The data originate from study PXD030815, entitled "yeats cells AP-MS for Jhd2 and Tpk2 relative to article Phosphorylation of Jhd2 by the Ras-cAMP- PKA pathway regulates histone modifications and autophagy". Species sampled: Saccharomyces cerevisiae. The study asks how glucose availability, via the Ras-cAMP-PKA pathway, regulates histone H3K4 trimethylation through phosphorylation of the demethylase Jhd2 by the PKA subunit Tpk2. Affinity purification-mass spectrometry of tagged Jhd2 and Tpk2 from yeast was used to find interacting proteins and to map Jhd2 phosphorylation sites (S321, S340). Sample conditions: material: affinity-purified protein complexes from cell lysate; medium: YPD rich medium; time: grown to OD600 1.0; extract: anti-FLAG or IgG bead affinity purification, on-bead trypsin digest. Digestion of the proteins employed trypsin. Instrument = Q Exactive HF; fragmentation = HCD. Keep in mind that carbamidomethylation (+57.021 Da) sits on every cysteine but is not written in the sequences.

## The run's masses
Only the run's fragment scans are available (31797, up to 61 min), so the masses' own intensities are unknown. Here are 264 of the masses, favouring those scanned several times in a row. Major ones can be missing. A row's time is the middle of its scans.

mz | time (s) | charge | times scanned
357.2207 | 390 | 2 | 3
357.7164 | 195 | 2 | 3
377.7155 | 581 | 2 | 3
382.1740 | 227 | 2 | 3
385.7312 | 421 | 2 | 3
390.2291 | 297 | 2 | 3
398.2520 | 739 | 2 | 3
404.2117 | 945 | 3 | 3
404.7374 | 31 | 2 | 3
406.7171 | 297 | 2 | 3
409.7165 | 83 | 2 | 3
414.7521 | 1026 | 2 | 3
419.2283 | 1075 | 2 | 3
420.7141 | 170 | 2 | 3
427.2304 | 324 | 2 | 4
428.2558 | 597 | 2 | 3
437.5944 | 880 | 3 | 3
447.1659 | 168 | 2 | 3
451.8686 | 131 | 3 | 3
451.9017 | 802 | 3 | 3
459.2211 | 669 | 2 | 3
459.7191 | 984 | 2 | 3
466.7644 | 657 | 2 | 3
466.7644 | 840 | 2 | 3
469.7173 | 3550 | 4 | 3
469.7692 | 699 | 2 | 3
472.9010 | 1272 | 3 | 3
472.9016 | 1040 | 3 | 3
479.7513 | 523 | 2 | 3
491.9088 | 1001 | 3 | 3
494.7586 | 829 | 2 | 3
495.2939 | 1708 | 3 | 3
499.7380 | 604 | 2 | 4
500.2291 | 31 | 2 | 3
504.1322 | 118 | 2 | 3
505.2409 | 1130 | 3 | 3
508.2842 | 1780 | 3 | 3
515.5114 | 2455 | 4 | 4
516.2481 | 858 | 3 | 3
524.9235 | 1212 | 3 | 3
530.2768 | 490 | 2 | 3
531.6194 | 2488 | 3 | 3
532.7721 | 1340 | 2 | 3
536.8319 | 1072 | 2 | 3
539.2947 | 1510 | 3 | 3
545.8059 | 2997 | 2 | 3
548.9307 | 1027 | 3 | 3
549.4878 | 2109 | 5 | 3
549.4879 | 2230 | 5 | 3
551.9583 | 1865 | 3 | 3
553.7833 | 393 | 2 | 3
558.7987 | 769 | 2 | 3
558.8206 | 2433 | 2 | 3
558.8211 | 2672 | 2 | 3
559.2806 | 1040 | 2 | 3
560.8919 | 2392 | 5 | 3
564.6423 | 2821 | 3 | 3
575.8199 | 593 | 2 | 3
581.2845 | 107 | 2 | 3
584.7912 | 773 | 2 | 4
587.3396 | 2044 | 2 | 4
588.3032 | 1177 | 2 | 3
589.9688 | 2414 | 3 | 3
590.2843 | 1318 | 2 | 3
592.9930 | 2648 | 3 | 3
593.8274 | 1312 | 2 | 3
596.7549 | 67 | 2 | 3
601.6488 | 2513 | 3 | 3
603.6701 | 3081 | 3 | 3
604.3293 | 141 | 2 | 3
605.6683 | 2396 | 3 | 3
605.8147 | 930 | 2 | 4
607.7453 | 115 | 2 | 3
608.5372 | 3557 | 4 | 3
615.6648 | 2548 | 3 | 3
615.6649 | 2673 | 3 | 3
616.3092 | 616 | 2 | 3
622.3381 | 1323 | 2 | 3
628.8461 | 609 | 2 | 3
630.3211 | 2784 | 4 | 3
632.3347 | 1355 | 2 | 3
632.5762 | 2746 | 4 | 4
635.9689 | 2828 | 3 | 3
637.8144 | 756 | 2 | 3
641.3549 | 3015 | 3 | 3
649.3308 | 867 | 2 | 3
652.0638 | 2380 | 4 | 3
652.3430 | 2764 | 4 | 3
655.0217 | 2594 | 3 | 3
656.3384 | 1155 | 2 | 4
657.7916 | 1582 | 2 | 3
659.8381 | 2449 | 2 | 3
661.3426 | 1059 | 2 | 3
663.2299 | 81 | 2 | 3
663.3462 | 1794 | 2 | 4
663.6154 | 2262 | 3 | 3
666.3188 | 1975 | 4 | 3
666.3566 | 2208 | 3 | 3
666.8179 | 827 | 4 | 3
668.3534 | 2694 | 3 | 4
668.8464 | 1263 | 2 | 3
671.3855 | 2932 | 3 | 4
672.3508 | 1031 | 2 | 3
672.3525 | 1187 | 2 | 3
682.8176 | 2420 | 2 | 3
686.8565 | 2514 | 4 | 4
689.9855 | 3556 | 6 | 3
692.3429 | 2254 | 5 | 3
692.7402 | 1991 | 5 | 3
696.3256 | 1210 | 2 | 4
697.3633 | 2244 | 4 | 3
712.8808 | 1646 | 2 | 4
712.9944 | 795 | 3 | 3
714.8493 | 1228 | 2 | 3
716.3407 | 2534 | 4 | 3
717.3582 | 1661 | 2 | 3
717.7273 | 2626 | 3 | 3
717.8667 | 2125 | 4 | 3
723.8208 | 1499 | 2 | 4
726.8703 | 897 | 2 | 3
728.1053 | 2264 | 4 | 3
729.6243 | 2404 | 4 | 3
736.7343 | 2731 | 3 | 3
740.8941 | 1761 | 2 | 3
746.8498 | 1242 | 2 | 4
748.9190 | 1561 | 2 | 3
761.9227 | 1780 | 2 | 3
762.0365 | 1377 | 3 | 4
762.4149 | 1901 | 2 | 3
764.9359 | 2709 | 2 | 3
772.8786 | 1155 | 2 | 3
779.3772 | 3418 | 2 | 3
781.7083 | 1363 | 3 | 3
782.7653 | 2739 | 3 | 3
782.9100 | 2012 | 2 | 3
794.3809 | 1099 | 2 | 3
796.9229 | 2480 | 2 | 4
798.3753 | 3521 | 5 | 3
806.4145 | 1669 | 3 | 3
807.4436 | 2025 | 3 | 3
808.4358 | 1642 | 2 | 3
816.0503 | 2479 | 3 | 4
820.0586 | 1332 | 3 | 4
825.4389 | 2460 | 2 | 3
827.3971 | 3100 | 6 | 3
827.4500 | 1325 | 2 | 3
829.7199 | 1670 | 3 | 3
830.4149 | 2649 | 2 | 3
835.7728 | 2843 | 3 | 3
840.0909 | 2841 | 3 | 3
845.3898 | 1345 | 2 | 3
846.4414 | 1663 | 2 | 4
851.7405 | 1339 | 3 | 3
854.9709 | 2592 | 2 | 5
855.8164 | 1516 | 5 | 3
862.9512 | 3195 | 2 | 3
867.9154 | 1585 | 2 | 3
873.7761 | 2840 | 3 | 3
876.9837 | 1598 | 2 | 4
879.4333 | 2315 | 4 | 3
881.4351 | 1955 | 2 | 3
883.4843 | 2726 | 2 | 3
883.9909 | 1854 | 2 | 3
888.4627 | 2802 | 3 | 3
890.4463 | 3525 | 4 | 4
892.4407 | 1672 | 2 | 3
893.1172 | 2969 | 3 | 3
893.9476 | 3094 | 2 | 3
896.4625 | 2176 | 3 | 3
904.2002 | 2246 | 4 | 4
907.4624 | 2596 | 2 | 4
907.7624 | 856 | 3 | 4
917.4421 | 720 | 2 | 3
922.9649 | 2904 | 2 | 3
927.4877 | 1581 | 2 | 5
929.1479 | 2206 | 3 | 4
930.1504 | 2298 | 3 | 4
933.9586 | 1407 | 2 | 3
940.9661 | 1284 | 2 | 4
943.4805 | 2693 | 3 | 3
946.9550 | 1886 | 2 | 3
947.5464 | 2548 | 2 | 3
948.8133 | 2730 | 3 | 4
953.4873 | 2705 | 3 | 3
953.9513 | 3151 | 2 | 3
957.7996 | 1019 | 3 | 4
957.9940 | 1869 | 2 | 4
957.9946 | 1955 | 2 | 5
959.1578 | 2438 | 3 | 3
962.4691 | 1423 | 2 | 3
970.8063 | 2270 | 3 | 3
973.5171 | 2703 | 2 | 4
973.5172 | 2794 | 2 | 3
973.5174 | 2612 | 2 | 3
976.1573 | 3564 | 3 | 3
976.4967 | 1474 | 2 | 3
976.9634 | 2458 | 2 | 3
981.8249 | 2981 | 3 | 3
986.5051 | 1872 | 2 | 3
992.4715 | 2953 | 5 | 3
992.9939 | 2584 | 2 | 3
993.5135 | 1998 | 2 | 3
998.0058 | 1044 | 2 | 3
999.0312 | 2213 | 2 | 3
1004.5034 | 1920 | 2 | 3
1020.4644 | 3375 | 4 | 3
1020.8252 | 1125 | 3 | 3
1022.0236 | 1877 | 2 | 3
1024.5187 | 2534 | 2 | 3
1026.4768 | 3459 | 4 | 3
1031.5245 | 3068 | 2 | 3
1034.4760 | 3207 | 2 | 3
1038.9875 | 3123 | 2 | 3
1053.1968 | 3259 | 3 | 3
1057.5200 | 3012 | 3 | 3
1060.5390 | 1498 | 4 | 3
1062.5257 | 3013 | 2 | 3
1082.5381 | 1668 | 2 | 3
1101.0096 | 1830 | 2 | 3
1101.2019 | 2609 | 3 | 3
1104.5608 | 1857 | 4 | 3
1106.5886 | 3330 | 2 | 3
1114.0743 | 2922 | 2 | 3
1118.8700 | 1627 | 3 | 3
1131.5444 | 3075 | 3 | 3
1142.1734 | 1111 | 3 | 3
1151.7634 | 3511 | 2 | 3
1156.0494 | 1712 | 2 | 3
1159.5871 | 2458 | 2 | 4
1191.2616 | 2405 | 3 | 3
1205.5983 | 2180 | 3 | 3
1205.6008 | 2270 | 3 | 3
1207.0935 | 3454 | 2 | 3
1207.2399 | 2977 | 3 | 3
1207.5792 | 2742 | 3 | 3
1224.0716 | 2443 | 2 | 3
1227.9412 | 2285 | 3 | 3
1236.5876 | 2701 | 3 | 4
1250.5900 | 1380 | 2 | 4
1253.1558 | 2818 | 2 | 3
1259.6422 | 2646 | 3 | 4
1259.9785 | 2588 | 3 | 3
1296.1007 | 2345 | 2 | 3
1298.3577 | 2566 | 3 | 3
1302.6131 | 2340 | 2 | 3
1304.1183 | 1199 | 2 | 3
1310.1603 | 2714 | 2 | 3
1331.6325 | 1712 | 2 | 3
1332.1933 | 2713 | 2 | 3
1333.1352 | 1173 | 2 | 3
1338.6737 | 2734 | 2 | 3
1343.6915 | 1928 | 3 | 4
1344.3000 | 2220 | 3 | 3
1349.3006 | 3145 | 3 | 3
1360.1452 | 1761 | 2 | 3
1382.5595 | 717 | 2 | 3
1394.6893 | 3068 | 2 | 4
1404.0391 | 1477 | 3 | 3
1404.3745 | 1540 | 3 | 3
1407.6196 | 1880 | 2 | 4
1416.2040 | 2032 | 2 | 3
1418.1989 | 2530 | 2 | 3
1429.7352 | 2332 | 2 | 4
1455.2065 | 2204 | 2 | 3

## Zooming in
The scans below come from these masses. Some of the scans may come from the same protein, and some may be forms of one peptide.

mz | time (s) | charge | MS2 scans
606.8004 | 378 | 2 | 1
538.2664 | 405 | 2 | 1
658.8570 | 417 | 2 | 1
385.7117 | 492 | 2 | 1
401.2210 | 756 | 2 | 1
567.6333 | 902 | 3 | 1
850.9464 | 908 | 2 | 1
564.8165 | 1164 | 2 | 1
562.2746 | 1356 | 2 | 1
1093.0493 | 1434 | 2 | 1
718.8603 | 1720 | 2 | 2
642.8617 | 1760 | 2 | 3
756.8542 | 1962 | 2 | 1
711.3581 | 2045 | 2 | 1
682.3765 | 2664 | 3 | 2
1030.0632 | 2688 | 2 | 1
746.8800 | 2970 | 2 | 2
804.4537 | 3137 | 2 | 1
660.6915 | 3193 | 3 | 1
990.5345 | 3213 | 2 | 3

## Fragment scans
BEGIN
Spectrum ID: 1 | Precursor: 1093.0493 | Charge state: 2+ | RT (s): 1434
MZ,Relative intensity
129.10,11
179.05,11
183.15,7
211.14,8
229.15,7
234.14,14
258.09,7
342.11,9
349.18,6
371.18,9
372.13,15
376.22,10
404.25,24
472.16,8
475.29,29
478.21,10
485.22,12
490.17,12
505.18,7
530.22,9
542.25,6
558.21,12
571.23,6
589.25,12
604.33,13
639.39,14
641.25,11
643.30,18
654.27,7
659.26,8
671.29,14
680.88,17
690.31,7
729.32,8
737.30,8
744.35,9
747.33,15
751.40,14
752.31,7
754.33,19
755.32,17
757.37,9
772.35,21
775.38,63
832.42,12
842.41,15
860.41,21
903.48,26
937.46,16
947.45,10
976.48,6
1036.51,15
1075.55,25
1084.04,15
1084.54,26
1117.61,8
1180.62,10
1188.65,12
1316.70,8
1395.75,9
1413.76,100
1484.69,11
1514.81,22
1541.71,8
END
First choice: LPCNWTPGAATIKPTVEDSK [confident]
Source protein: Peroxiredoxin TSA1 (TSA1, P34760)
Ions assigned: 129.10 = y1-H2O, 183.15 = a2, 211.14 = b2, 234.14 = y2, 258.09 = int PC, 349.18 = y3, 371.18 = b3, 372.13 = int PCN, 478.21 = y4, 485.22 = b4, 542.25 = int PTVED, 558.21 = int PCNW, 643.30 = a5, 654.27 = b5-NH3, 671.29 = b5, 744.35 = a6, 754.33 = b6-H2O, 755.32 = b6-NH3, 757.37 = y7-H2O, 772.35 = b6, 775.38 = y7, 903.48 = y8, 976.48 = b18++, 1036.51 = y19++, 1084.04 = p-H2O++, 1084.54 = p-NH3++, 1117.61 = y10, 1188.65 = y11, 1316.70 = y13, 1395.75 = y14-H2O, 1413.76 = y14, 1514.81 = y15

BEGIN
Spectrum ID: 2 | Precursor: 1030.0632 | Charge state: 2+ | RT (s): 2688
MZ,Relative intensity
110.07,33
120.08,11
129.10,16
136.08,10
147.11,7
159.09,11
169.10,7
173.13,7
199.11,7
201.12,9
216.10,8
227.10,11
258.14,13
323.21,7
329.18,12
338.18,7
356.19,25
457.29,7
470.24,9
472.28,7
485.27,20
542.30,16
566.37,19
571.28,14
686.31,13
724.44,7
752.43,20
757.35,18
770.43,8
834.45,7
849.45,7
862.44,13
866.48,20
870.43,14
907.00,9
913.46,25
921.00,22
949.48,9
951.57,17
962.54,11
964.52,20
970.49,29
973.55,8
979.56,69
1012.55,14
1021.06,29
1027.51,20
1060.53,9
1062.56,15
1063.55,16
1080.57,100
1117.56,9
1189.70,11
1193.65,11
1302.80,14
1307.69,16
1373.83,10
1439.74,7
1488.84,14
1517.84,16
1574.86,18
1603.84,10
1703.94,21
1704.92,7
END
First choice: KEGGLGPINIPLLADTNHSL [confident]
Source protein: Peroxiredoxin TSA1 (TSA1, P34760)
Ions assigned: 110.07 = imm H, 201.12 = y2-H2O, 216.10 = int TN, 258.14 = b2, 338.18 = y3-H2O, 356.19 = y3, 470.24 = y4, 485.27 = b5, 542.30 = b6, 571.28 = y5, 686.31 = y6, 724.44 = a8, 752.43 = b8, 757.35 = y7, 849.45 = b9-NH3, 866.48 = b9, 870.43 = y8, 921.00 = b18++, 951.57 = a10, 962.54 = b10-NH3, 964.52 = b19++, 979.56 = b10, 1021.06 = p-H2O++, 1062.56 = y10-H2O, 1063.55 = y10-NH3, 1080.57 = y10, 1189.70 = b12, 1193.65 = y11, 1302.80 = b13, 1307.69 = y12, 1373.83 = b14, 1488.84 = b15, 1517.84 = y14, 1574.86 = y15, 1703.94 = b17

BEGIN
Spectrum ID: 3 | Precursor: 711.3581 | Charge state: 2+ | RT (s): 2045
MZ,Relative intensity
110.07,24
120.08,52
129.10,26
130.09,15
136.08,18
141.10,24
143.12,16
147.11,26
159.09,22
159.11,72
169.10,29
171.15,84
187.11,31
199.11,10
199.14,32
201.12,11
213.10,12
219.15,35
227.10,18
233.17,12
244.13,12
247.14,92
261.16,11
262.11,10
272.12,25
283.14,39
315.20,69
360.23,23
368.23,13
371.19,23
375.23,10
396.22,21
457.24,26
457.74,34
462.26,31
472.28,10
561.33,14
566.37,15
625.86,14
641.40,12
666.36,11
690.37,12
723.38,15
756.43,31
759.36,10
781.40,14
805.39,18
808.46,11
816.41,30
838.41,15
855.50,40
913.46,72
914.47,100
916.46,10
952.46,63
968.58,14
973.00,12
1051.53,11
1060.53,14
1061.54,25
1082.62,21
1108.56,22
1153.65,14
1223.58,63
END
First choice: VVDGVFDEVSLDK [confident]
Source protein: Peroxiredoxin TSA1 (TSA1, P34760)
Ions assigned: 120.08 = imm F, 129.10 = y1-H2O, 130.09 = y1-NH3, 147.11 = y1, 171.15 = a2, 199.14 = b2, 244.13 = y2-H2O, 272.12 = int VDG, 371.19 = b4, 375.23 = y3, 462.26 = y4, 561.33 = y5, 690.37 = y6, 805.39 = y7, 952.46 = y8, 1051.53 = y9, 1108.56 = y10, 1223.58 = y11

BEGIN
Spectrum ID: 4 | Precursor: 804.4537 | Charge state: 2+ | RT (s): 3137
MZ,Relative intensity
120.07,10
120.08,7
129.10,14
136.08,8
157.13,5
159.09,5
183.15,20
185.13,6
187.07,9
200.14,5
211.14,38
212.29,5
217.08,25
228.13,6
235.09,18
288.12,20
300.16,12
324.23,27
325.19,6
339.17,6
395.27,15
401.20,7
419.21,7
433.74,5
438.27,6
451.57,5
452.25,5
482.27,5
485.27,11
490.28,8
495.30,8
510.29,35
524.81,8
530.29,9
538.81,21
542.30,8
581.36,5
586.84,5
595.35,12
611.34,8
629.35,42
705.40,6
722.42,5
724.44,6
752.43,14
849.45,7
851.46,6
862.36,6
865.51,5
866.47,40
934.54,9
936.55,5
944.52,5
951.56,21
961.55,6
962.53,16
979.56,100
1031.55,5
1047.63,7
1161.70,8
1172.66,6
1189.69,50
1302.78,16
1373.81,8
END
Relative to scan 2, this peptide measures about 451.22 Da lighter. Recurring here: scan 2's b5, b6, b8, b9, b10, b12, b13 and b14. Moved by the same mass: that scan's y5 to 120.07 (y1 here), y6 to 235.09 (y2 here), y8 to 419.21 (y4 here), y10 to 629.35 (y6 here).
First choice: KEGGLGPINIPLLADT [confident]
Source protein: Peroxiredoxin TSA1 (TSA1, P34760)
Ions assigned: 120.07 = y1, 157.13 = int LA-CO, 183.15 = int PI-CO, 185.13 = int LA, 187.07 = int EG, 200.14 = int IN-CO, 211.14 = int PI, 217.08 = y2-H2O, 228.13 = int IN, 235.09 = y2, 288.12 = y3-H2O, 300.16 = int LAD, 324.23 = int IPL, 325.19 = int PIN, 395.27 = int PLLA, 401.20 = y4-H2O, 419.21 = y4, 433.74 = b9++, 438.27 = int PINI, 485.27 = b5, 490.28 = b10++, 510.29 = int PLLAD, 530.29 = b11-NH3++, 538.81 = b11++, 542.30 = b6, 586.84 = b12-NH3++, 595.35 = b12++, 611.34 = y6-H2O, 629.35 = y6, 724.44 = a8, 752.43 = b8, 849.45 = b9-NH3, 866.47 = b9, 951.56 = a10, 961.55 = b10-H2O, 962.53 = b10-NH3, 979.56 = b10, 1161.70 = a12, 1172.66 = b12-NH3, 1189.69 = b12, 1302.78 = b13, 1373.81 = b14

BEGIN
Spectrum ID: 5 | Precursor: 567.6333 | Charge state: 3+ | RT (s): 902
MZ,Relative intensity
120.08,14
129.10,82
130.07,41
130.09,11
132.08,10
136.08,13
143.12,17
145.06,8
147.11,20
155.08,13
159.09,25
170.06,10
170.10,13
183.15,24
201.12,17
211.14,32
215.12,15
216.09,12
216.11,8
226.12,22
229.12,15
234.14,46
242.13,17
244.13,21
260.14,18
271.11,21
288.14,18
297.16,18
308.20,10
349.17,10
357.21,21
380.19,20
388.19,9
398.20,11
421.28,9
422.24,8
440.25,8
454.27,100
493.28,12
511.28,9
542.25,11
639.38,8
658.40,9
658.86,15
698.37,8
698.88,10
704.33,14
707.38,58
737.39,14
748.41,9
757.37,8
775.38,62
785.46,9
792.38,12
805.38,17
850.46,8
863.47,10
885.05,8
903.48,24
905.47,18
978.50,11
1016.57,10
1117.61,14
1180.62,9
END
Against scan 1, this peptide measures about 484.21 Da lighter. The peaks in common include that scan's y2, y3, y7, y8 and y10. Moved by the same mass: scan 1's b6 to 288.14 (b2 here).
First choice: WTPGAATIKPTVEDSK [confident]
Source protein: Peroxiredoxin TSA1 (TSA1, P34760)
Ions assigned: 129.10 = y1-H2O, 130.09 = y1-NH3, 147.11 = y1, 159.09 = imm W, 226.12 = int PGA, 234.14 = y2, 244.13 = int AAT, 260.14 = a2, 288.14 = b2, 297.16 = int PGAA, 349.17 = y3, 357.21 = int AATI, 388.19 = y7++, 398.20 = int PGAAT, 511.28 = int PGAATI, 542.25 = int PTVED, 658.86 = y13++, 698.37 = y14-H2O++, 698.88 = y14-H2O++ 13C, 707.38 = y14++, 757.37 = y7-H2O, 775.38 = y7, 903.48 = y8, 1016.57 = y9, 1117.61 = y10

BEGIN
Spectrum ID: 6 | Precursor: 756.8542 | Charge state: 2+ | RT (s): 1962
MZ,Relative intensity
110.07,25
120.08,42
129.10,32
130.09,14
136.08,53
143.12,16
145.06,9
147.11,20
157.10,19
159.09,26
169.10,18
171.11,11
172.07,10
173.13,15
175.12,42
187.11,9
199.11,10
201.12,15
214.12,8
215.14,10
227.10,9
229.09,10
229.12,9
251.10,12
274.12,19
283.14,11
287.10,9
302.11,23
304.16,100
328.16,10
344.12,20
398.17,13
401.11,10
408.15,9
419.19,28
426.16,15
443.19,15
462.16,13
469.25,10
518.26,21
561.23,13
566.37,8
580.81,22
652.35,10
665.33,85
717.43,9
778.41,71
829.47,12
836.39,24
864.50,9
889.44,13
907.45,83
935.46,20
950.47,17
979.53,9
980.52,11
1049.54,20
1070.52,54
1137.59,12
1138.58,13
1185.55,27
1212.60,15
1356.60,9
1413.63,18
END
First choice: VGGNDYEIFVDER [confident]
Source protein: Phosphomannomutase (SEC53, P07283)
Ions assigned: 120.08 = imm F, 129.10 = a2, 136.08 = imm Y, 157.10 = b2, 172.07 = int GN, 175.12 = y1, 214.12 = b3, 229.09 = int GGN, 287.10 = int GND, 304.16 = y2, 328.16 = b4, 344.12 = int GGND, 419.19 = y3, 426.16 = b5-NH3, 443.19 = b5, 518.26 = y4, 665.33 = y5, 778.41 = y6, 889.44 = y7-H2O, 907.45 = y7, 1070.52 = y8, 1185.55 = y9, 1356.60 = y11, 1413.63 = y12

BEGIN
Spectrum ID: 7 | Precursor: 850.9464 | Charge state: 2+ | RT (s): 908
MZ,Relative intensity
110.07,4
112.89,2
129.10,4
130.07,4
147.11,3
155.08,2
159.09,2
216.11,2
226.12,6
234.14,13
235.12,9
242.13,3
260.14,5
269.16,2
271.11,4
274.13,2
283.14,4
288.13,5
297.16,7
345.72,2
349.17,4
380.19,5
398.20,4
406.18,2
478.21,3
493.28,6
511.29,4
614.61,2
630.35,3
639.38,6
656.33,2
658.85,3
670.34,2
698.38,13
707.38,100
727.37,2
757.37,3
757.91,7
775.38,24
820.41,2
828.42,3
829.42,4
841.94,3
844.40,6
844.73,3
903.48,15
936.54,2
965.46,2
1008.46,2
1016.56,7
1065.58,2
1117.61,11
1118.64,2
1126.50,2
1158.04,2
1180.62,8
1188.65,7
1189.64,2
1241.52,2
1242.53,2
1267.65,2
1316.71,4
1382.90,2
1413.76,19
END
Same neutral mass as scan 5, in a different charge state and at about the same time. Recurring here: scan 5's y2, y3, y7, y8, y9, y10, y13++ and y14++.
First choice: WTPGAATIKPTVEDSK [confident]
Source protein: Peroxiredoxin TSA1 (TSA1, P34760)
Ions assigned: 129.10 = y1-H2O, 147.11 = y1, 155.08 = int PG, 159.09 = imm W, 226.12 = int PGA, 234.14 = y2, 260.14 = a2, 288.13 = b2, 297.16 = int PGAA, 349.17 = y3, 398.20 = int PGAAT, 478.21 = y4, 511.29 = int PGAATI, 630.35 = y12++, 658.85 = y13++, 698.38 = y14-H2O++, 707.38 = y14++, 757.37 = y7-H2O, 757.91 = y15++, 775.38 = y7, 841.94 = p-H2O++, 903.48 = y8, 1016.56 = y9, 1117.61 = y10, 1188.65 = y11, 1316.71 = y13, 1413.76 = y14

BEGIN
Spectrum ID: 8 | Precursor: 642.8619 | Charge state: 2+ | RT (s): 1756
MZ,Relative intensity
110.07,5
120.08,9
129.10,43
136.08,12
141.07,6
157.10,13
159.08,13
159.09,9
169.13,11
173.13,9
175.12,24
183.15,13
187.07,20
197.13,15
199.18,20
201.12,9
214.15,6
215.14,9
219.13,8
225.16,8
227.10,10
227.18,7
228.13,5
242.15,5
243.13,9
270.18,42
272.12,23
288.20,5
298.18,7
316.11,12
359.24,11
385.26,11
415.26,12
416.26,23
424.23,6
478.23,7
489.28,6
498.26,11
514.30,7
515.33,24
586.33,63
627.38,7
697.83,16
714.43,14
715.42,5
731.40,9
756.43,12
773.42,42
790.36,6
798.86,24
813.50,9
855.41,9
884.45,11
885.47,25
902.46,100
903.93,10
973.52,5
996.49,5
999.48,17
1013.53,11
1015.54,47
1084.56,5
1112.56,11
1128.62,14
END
First choice: GVLIEEEGVALR [confident]
Source protein: Peroxiredoxin TSA1 (TSA1, P34760)
Ions assigned: 129.10 = a2, 157.10 = b2, 175.12 = y1, 228.13 = int GVA, 270.18 = b3, 288.20 = y2, 316.11 = int EEG, 359.24 = y3, 515.33 = y5, 773.42 = y7, 884.45 = y8-H2O, 902.46 = y8, 1015.54 = y9, 1128.62 = y10

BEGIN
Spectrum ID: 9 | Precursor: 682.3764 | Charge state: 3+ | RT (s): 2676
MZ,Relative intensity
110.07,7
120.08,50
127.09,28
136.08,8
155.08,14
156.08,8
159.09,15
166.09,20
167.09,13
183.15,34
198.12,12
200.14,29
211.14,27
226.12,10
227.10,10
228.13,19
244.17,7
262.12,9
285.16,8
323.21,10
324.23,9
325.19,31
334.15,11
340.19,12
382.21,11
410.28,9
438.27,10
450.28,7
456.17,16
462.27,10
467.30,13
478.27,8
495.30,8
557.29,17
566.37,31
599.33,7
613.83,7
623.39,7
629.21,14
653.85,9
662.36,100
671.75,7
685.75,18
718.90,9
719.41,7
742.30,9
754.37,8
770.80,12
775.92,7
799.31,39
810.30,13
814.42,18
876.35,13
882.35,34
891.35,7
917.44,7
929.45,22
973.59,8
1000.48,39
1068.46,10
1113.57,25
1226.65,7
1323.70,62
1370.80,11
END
First choice: GGLGPINIPLLADTNHSLSR [confident]
Source protein: Peroxiredoxin TSA1 (TSA1, P34760)
Ions assigned: 110.07 = imm H, 200.14 = a3, 228.13 = b3, 285.16 = b4, 324.23 = int IPL, 325.19 = int PIN, 382.21 = b5, 438.27 = int PINI, 462.27 = y4, 467.30 = a6, 495.30 = b6, 557.29 = y10++, 599.33 = y5, 613.83 = y11++, 653.85 = y12-NH3++, 662.36 = y12++, 718.90 = y13++, 775.92 = y14++, 814.42 = y7, 929.45 = y8, 1000.48 = y9, 1113.57 = y10, 1226.65 = y11, 1323.70 = y12

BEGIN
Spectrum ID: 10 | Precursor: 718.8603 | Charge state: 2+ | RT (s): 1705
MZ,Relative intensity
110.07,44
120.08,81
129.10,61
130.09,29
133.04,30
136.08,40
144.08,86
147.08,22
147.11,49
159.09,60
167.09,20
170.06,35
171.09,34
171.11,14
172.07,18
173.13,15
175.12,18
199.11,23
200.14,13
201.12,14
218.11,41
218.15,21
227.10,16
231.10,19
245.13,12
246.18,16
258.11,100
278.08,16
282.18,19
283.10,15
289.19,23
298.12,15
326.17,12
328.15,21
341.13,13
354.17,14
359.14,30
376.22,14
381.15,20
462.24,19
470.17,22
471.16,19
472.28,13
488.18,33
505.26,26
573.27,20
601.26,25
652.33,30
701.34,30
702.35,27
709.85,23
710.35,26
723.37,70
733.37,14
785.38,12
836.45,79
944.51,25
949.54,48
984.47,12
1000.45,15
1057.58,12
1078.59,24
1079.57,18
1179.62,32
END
First choice: CPTEIIAFSEAAK [confident]
Source protein: Peroxiredoxin TSA1 (TSA1, P34760)
Ions assigned: 120.08 = imm F, 129.10 = y1-H2O, 130.09 = y1-NH3, 133.04 = a1, 147.11 = y1, 171.11 = int PT-CO, 199.11 = int PT, 200.14 = y2-H2O, 201.12 = y2-NH3, 218.15 = y2, 231.10 = int TE, 289.19 = y3, 328.15 = int PTE, 341.13 = b3-H2O, 359.14 = b3, 470.17 = b4-H2O, 488.18 = b4, 505.26 = y5, 573.27 = a5, 601.26 = b5, 652.33 = y6, 709.85 = p-H2O++, 710.35 = p-NH3++, 723.37 = y7, 785.38 = b7, 836.45 = y8, 949.54 = y9, 1078.59 = y10, 1179.62 = y11

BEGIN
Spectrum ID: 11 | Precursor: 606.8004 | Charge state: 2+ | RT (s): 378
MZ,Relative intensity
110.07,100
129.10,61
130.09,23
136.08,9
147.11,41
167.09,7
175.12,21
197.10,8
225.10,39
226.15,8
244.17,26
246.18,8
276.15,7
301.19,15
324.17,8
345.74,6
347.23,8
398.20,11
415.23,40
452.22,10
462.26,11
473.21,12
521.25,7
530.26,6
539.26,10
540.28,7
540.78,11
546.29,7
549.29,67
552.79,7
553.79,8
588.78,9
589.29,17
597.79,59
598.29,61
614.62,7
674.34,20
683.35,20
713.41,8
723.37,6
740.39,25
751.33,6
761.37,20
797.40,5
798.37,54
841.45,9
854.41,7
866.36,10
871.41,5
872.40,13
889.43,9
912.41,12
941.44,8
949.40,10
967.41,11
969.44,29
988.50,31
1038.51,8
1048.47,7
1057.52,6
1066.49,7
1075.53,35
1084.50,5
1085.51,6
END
First choice: HSVQSPDDTVK [probable]
Source protein: Phosphomannomutase (SEC53, P07283)
Ions assigned: 110.07 = imm H, 129.10 = y1-H2O, 130.09 = y1-NH3, 147.11 = y1, 197.10 = a2, 225.10 = b2, 246.18 = y2, 324.17 = b3, 347.23 = y3, 452.22 = b4, 462.26 = y4, 521.25 = b5-H2O, 539.26 = b5, 597.79 = p-H2O++, 598.29 = p-NH3++, 674.34 = y6, 751.33 = b7, 761.37 = y7, 866.36 = b8, 871.41 = y8-H2O, 872.40 = y8-NH3, 889.43 = y8, 949.40 = b9-H2O, 967.41 = b9, 988.50 = y9, 1048.47 = b10-H2O, 1057.52 = y10-H2O, 1066.49 = b10, 1075.53 = y10

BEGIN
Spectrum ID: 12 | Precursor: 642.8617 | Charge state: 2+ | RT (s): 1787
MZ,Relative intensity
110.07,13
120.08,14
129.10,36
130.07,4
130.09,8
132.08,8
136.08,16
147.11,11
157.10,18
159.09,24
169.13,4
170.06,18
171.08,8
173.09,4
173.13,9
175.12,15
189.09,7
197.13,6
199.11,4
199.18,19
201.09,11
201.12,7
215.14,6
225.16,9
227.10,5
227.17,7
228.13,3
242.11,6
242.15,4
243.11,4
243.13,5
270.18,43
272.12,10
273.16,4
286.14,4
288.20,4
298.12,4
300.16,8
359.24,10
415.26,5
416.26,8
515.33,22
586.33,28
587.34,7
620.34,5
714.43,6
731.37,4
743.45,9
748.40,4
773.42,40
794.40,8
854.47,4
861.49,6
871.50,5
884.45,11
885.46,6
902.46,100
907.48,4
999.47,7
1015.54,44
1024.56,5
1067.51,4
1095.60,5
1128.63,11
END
Same precursor as scan 8. The peaks in common include that scan's y1, y2, y3, y5, y7, y8, y9 and y10.
First choice: GVLIEEEGVALR [confident]
Source protein: Peroxiredoxin TSA1 (TSA1, P34760)
Ions assigned: 129.10 = a2, 157.10 = b2, 175.12 = y1, 199.18 = int LI-CO, 215.14 = int IE-CO, 227.17 = int LI, 228.13 = int GVA, 243.13 = int IE, 270.18 = b3, 286.14 = int EGV, 288.20 = y2, 359.24 = y3, 515.33 = y5, 773.42 = y7, 884.45 = y8-H2O, 902.46 = y8, 1015.54 = y9, 1128.63 = y10

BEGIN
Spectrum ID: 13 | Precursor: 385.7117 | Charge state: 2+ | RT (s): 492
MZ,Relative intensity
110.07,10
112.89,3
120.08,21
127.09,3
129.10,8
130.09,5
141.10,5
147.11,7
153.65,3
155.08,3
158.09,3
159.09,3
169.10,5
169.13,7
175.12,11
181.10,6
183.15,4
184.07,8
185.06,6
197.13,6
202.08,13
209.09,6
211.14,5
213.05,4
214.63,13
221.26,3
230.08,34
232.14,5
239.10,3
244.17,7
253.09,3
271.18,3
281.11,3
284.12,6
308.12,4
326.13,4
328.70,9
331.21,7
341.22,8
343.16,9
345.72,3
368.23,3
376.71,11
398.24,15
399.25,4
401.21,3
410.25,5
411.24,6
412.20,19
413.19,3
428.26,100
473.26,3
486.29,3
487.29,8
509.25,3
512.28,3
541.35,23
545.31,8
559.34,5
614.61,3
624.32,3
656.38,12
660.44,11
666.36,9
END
First choice: NDLPVGR [confident]
Source protein: Peroxiredoxin TSA1 (TSA1, P34760)
Ions assigned: 158.09 = y1-NH3, 169.13 = int PV-CO, 175.12 = y1, 183.15 = int LP-CO, 197.13 = int PV, 202.08 = a2, 211.14 = int LP, 213.05 = b2-NH3, 214.63 = y4++, 230.08 = b2, 232.14 = y2, 271.18 = y5++, 326.13 = b3-NH3, 331.21 = y3, 343.16 = b3, 376.71 = p-H2O++, 410.25 = y4-H2O, 411.24 = y4-NH3, 428.26 = y4, 541.35 = y5

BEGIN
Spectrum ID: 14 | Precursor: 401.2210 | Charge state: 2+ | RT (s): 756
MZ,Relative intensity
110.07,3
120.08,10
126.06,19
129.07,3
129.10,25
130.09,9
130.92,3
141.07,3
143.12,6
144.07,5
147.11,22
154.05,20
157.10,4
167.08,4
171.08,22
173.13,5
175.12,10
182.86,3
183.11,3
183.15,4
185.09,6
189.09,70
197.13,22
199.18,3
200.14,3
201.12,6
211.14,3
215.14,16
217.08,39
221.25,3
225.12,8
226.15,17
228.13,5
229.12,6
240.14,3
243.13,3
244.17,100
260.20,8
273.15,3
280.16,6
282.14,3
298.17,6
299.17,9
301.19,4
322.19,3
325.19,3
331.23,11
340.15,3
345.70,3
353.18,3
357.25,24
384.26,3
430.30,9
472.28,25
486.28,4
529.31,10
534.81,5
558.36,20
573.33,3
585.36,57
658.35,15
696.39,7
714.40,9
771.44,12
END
First choice: SEIDLPK [confident]
Source protein: Phosphomannomutase (SEC53, P07283)
Ions assigned: 129.10 = y1-H2O, 130.09 = y1-NH3, 147.11 = y1, 183.15 = int LP-CO, 189.09 = a2, 201.12 = int ID-CO, 211.14 = int LP, 215.14 = int EI-CO, 217.08 = b2, 225.12 = int EI-H2O, 226.15 = y2-H2O, 229.12 = int ID, 243.13 = int EI, 244.17 = y2, 357.25 = y3, 472.28 = y4, 585.36 = y5, 696.39 = y6-H2O, 714.40 = y6

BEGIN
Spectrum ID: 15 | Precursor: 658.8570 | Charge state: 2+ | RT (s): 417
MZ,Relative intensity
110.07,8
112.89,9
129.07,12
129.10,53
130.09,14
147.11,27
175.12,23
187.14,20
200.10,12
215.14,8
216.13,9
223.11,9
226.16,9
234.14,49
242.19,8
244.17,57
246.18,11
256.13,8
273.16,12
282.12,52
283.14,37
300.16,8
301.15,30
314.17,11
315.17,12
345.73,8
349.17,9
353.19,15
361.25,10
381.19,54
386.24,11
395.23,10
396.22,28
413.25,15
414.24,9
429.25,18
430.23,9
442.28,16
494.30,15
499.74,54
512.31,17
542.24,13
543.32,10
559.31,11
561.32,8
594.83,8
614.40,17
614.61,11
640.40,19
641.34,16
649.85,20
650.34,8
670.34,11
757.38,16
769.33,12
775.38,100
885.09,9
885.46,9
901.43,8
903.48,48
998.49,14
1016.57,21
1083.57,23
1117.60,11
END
Relative to scan 5, this peptide measures about 384.18 Da lighter. Shared peaks include that scan's y1, y2, y3, y7, y8, y9 and y10.
First choice: GAATIKPTVEDSK [confident]
Source protein: Peroxiredoxin TSA1 (TSA1, P34760)
Ions assigned: 129.07 = b2, 129.10 = y1-H2O, 130.09 = y1-NH3, 147.11 = y1, 187.14 = int TI-CO, 200.10 = b3, 215.14 = int TI, 216.13 = y2-H2O, 226.16 = int KP, 234.14 = y2, 242.19 = int IK, 273.16 = a4, 283.14 = b4-H2O, 301.15 = b4, 349.17 = y3, 386.24 = a5, 396.22 = b5-H2O, 414.24 = b5, 542.24 = int PTVED, 559.31 = y10++, 594.83 = y11++, 649.85 = p-H2O++, 650.34 = p-NH3++, 757.38 = y7-H2O, 775.38 = y7, 885.46 = y8-H2O, 903.48 = y8, 1016.57 = y9, 1083.57 = b11, 1117.60 = y10

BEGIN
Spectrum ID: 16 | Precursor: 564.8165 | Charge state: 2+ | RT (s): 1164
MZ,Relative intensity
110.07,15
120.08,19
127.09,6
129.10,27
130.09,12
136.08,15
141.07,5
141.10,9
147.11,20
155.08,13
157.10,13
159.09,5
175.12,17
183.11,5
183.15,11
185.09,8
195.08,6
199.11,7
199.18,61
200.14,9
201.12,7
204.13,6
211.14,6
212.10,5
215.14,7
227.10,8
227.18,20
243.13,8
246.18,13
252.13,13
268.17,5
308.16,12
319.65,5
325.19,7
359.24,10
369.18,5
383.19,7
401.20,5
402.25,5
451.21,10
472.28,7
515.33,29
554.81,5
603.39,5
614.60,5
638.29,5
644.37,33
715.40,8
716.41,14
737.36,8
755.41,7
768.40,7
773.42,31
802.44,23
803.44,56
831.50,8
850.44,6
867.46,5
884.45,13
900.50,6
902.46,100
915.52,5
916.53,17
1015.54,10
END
Compared with scan 12, this peptide measures about 156.09 Da lighter. Shared peaks include scan 12's y1, y3, y5, y7, y8 and y9.
First choice: LIEEEGVALR [confident]
Source protein: Peroxiredoxin TSA1 (TSA1, P34760)
Ions assigned: 175.12 = y1, 199.18 = a2, 227.18 = b2, 359.24 = y3, 515.33 = y5, 644.37 = y6, 755.41 = y7-H2O, 773.42 = y7, 884.45 = y8-H2O, 902.46 = y8, 1015.54 = y9

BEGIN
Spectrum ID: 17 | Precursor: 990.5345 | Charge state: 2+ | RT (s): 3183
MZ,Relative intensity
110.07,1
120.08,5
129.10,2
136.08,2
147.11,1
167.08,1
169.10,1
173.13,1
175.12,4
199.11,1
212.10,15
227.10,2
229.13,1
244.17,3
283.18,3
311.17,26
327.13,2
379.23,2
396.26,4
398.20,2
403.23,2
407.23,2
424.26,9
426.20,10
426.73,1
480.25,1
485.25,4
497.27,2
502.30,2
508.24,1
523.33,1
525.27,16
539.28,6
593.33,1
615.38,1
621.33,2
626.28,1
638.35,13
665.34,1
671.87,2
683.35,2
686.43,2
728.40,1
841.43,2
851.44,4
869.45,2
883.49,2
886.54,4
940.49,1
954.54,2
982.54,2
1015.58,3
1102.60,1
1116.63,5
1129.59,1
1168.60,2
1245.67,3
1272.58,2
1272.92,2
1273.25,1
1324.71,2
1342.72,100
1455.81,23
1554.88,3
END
First choice: VDPNVLPETESLALVIDR [confident]
Source protein: Phosphoglycerate mutase 1 (GPM1, P00950)
Ions assigned: 175.12 = y1, 199.11 = int PE-CO, 212.10 = int PN, 227.10 = int PE, 311.17 = int PNV, 327.13 = int DPN, 398.20 = a4, 403.23 = y3, 424.26 = int PNVL, 426.20 = b4, 497.27 = a5, 502.30 = y4, 508.24 = b5-NH3, 525.27 = b5, 615.38 = y5, 621.33 = b6-NH3, 638.35 = b6, 671.87 = y12++, 686.43 = y6, 728.40 = y13++, 883.49 = y16++, 886.54 = y8, 1015.58 = y9, 1116.63 = y10, 1245.67 = y11, 1324.71 = y12-H2O, 1342.72 = y12, 1455.81 = y13, 1554.88 = y14

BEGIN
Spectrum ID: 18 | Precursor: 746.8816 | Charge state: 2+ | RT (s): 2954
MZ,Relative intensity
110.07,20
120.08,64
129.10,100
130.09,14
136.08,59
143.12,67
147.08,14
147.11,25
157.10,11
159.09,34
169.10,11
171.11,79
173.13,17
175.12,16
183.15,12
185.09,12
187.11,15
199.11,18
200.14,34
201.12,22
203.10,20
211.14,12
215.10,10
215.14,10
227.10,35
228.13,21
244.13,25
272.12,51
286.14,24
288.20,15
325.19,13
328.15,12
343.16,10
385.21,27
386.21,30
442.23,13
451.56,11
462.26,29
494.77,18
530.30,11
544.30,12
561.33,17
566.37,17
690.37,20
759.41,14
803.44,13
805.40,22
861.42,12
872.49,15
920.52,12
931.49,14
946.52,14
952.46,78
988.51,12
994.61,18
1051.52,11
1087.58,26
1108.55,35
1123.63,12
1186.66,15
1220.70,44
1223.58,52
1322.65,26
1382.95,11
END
Against scan 3, this peptide measures about 71.05 Da heavier. Recurring here: scan 3's y1, y4, y5, y6, y7, y8, y10 and y11. Moved by the same mass: scan 3's b4 to 442.23 (b5 here).
First choice: AVVDGVFDEVSLDK [confident]
Source protein: Peroxiredoxin TSA1 (TSA1, P34760)
Ions assigned: 120.08 = imm F, 129.10 = y1-H2O, 130.09 = y1-NH3, 143.12 = a2, 147.11 = y1, 171.11 = b2, 244.13 = y2-H2O, 272.12 = int VDG, 385.21 = b4, 442.23 = b5, 462.26 = y4, 544.30 = y5-NH3, 561.33 = y5, 690.37 = y6, 805.40 = y7, 952.46 = y8, 1108.55 = y10, 1223.58 = y11, 1322.65 = y12

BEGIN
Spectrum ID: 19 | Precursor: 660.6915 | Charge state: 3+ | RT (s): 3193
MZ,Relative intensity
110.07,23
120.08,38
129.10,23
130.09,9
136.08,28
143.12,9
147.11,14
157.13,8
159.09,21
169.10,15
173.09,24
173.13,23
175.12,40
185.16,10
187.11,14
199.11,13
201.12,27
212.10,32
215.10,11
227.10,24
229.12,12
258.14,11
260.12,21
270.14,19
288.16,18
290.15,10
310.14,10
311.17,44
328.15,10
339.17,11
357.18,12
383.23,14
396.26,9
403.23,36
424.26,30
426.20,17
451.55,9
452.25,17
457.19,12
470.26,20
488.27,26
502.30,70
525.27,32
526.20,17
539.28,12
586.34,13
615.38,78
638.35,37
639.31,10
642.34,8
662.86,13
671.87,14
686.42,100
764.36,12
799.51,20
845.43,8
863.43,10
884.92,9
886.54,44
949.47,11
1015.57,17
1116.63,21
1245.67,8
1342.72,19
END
Same neutral mass as scan 17, in a different charge state and at about the same time. The peaks in common include that scan's y4, y5, y6, y8, y10, y11, y12 and y12++.
First choice: VDPNVLPETESLALVIDR [confident]
Source protein: Phosphoglycerate mutase 1 (GPM1, P00950)
Ions assigned: 173.13 = int SL-CO, 175.12 = y1, 187.11 = a2, 199.11 = int PE-CO, 201.12 = int SL, 212.10 = int PN, 215.10 = b2, 227.10 = int PE, 229.12 = int ID, 290.15 = y2, 310.14 = int PET-H2O, 311.17 = int PNV, 328.15 = int PET, 403.23 = y3, 424.26 = int PNVL, 426.20 = b4, 502.30 = y4, 525.27 = b5, 615.38 = y5, 638.35 = b6, 662.86 = y12-H2O++, 671.87 = y12++, 686.42 = y6, 799.51 = y7, 886.54 = y8, 1116.63 = y10, 1245.67 = y11, 1342.72 = y12

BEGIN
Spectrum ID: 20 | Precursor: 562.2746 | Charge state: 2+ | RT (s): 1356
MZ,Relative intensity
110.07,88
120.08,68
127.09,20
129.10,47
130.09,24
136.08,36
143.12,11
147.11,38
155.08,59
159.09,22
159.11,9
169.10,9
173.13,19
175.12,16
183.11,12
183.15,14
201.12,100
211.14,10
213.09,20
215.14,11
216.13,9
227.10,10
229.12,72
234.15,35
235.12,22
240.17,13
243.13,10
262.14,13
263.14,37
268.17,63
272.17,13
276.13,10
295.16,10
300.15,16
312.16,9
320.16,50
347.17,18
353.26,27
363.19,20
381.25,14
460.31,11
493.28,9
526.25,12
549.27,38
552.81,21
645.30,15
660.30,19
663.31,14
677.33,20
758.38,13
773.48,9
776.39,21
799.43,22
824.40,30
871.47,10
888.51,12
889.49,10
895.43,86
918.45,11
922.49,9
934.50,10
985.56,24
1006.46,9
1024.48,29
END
First choice: VEAFQWTDK [confident]
Source protein: Peroxiredoxin TSA1 (TSA1, P34760)
Ions assigned: 120.08 = imm F, 129.10 = y1-H2O, 130.09 = y1-NH3, 147.11 = y1, 159.09 = imm W, 201.12 = a2, 229.12 = b2, 262.14 = y2, 300.15 = b3, 347.17 = int AFQ, 363.19 = y3, 549.27 = y4, 660.30 = y5-NH3, 677.33 = y5, 824.40 = y6, 895.43 = y7, 1006.46 = y8-H2O, 1024.48 = y8

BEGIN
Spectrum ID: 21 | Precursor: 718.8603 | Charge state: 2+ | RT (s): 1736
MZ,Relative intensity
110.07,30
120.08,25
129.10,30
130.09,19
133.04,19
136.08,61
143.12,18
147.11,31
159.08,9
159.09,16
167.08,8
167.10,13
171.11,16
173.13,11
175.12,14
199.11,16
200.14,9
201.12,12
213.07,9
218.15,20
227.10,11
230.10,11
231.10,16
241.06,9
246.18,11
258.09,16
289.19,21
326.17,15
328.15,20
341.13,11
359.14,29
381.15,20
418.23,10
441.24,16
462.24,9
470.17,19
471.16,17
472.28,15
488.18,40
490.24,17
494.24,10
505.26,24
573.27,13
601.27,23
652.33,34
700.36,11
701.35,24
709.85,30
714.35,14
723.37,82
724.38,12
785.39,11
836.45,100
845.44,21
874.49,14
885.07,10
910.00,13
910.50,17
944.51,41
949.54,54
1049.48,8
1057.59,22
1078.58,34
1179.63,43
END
Same precursor as scan 10. Recurring here: that scan's y3, y5, y6, y7, y8, y9, y10 and y11.
First choice: CPTEIIAFSEAAK [confident]
Source protein: Peroxiredoxin TSA1 (TSA1, P34760)
Ions assigned: 120.08 = imm F, 129.10 = y1-H2O, 130.09 = y1-NH3, 133.04 = a1, 147.11 = y1, 171.11 = int PT-CO, 199.11 = int PT, 200.14 = y2-H2O, 201.12 = y2-NH3, 218.15 = y2, 230.10 = a2, 231.10 = int TE, 289.19 = y3, 328.15 = int PTE, 341.13 = b3-H2O, 359.14 = b3, 418.23 = y4, 441.24 = int PTEI, 470.17 = b4-H2O, 488.18 = b4, 505.26 = y5, 573.27 = a5, 601.27 = b5, 652.33 = y6, 709.85 = p-H2O++, 714.35 = b6, 723.37 = y7, 785.39 = b7, 836.45 = y8, 949.54 = y9, 1078.58 = y10, 1179.63 = y11

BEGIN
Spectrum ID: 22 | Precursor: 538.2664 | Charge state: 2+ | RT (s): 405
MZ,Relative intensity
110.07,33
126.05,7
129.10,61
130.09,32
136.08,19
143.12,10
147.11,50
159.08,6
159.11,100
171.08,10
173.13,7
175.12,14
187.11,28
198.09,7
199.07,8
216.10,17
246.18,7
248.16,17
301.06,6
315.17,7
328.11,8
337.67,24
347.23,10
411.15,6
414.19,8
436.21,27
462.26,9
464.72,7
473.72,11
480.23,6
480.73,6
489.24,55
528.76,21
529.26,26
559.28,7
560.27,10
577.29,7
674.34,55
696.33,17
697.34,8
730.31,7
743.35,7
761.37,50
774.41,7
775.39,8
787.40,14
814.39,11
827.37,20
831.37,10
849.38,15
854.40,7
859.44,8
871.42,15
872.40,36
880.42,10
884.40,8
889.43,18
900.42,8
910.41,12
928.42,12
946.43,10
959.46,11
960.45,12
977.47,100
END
Relative to scan 11, the neutral mass is about 137.07 Da lighter. The peaks in common include that scan's y1, y2, y3, y4, y6, y7 and y8.
First choice: SVQSPDDTVK [confident]
Source protein: Phosphomannomutase (SEC53, P07283)
Ions assigned: 129.10 = y1-H2O, 130.09 = y1-NH3, 147.11 = y1, 159.11 = a2, 187.11 = b2, 198.09 = int QS-H2O, 216.10 = int QS, 246.18 = y2, 315.17 = b3, 328.11 = int PDD, 337.67 = y6++, 347.23 = y3, 436.21 = y8-H2O++, 462.26 = y4, 529.26 = p-H2O++, 559.28 = y5-H2O, 577.29 = y5, 674.34 = y6, 761.37 = y7, 871.42 = y8-H2O, 872.40 = y8-NH3, 889.43 = y8

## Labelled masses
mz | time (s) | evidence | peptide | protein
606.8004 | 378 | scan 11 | HSVQSPDDTVK | SEC53
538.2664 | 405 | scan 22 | SVQSPDDTVK | SEC53
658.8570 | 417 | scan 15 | GAATIKPTVEDSK | TSA1
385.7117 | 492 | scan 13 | NDLPVGR | TSA1
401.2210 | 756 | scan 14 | SEIDLPK | SEC53
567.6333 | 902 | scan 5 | WTPGAATIKPTVEDSK | TSA1
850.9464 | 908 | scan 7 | WTPGAATIKPTVEDSK | TSA1
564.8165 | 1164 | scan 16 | LIEEEGVALR | TSA1
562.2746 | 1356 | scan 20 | VEAFQWTDK | TSA1
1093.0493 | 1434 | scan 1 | LPCNWTPGAATIKPTVEDSK | TSA1
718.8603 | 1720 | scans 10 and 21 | CPTEIIAFSEAAK | TSA1
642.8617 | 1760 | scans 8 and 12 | GVLIEEEGVALR | TSA1
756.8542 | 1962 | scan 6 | VGGNDYEIFVDER | SEC53
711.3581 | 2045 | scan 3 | VVDGVFDEVSLDK | TSA1
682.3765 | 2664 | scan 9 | GGLGPINIPLLADTNHSLSR | TSA1
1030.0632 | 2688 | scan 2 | KEGGLGPINIPLLADTNHSL | TSA1
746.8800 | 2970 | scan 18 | AVVDGVFDEVSLDK | TSA1
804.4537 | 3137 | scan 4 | KEGGLGPINIPLLADT | TSA1
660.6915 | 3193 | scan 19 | VDPNVLPETESLALVIDR | GPM1
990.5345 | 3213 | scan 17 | VDPNVLPETESLALVIDR | GPM1

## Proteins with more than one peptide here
- Scans 1, 2, 3, 4, 5, 7, 8, 9, 10, 12, 13, 15, 16, 18, 20 and 21: 13 peptides of Peroxiredoxin TSA1 (TSA1, P34760). These scans cover residues 16-29, 48-60, 89-110, 113-124, 141-147, 156-164 and 169-188 of its 196 residues.
- Scans 6, 11, 14 and 22: 4 peptides of Phosphomannomutase (SEC53, P07283). These scans cover residues 115-121, 220-232 and 236-246 of its 254 residues.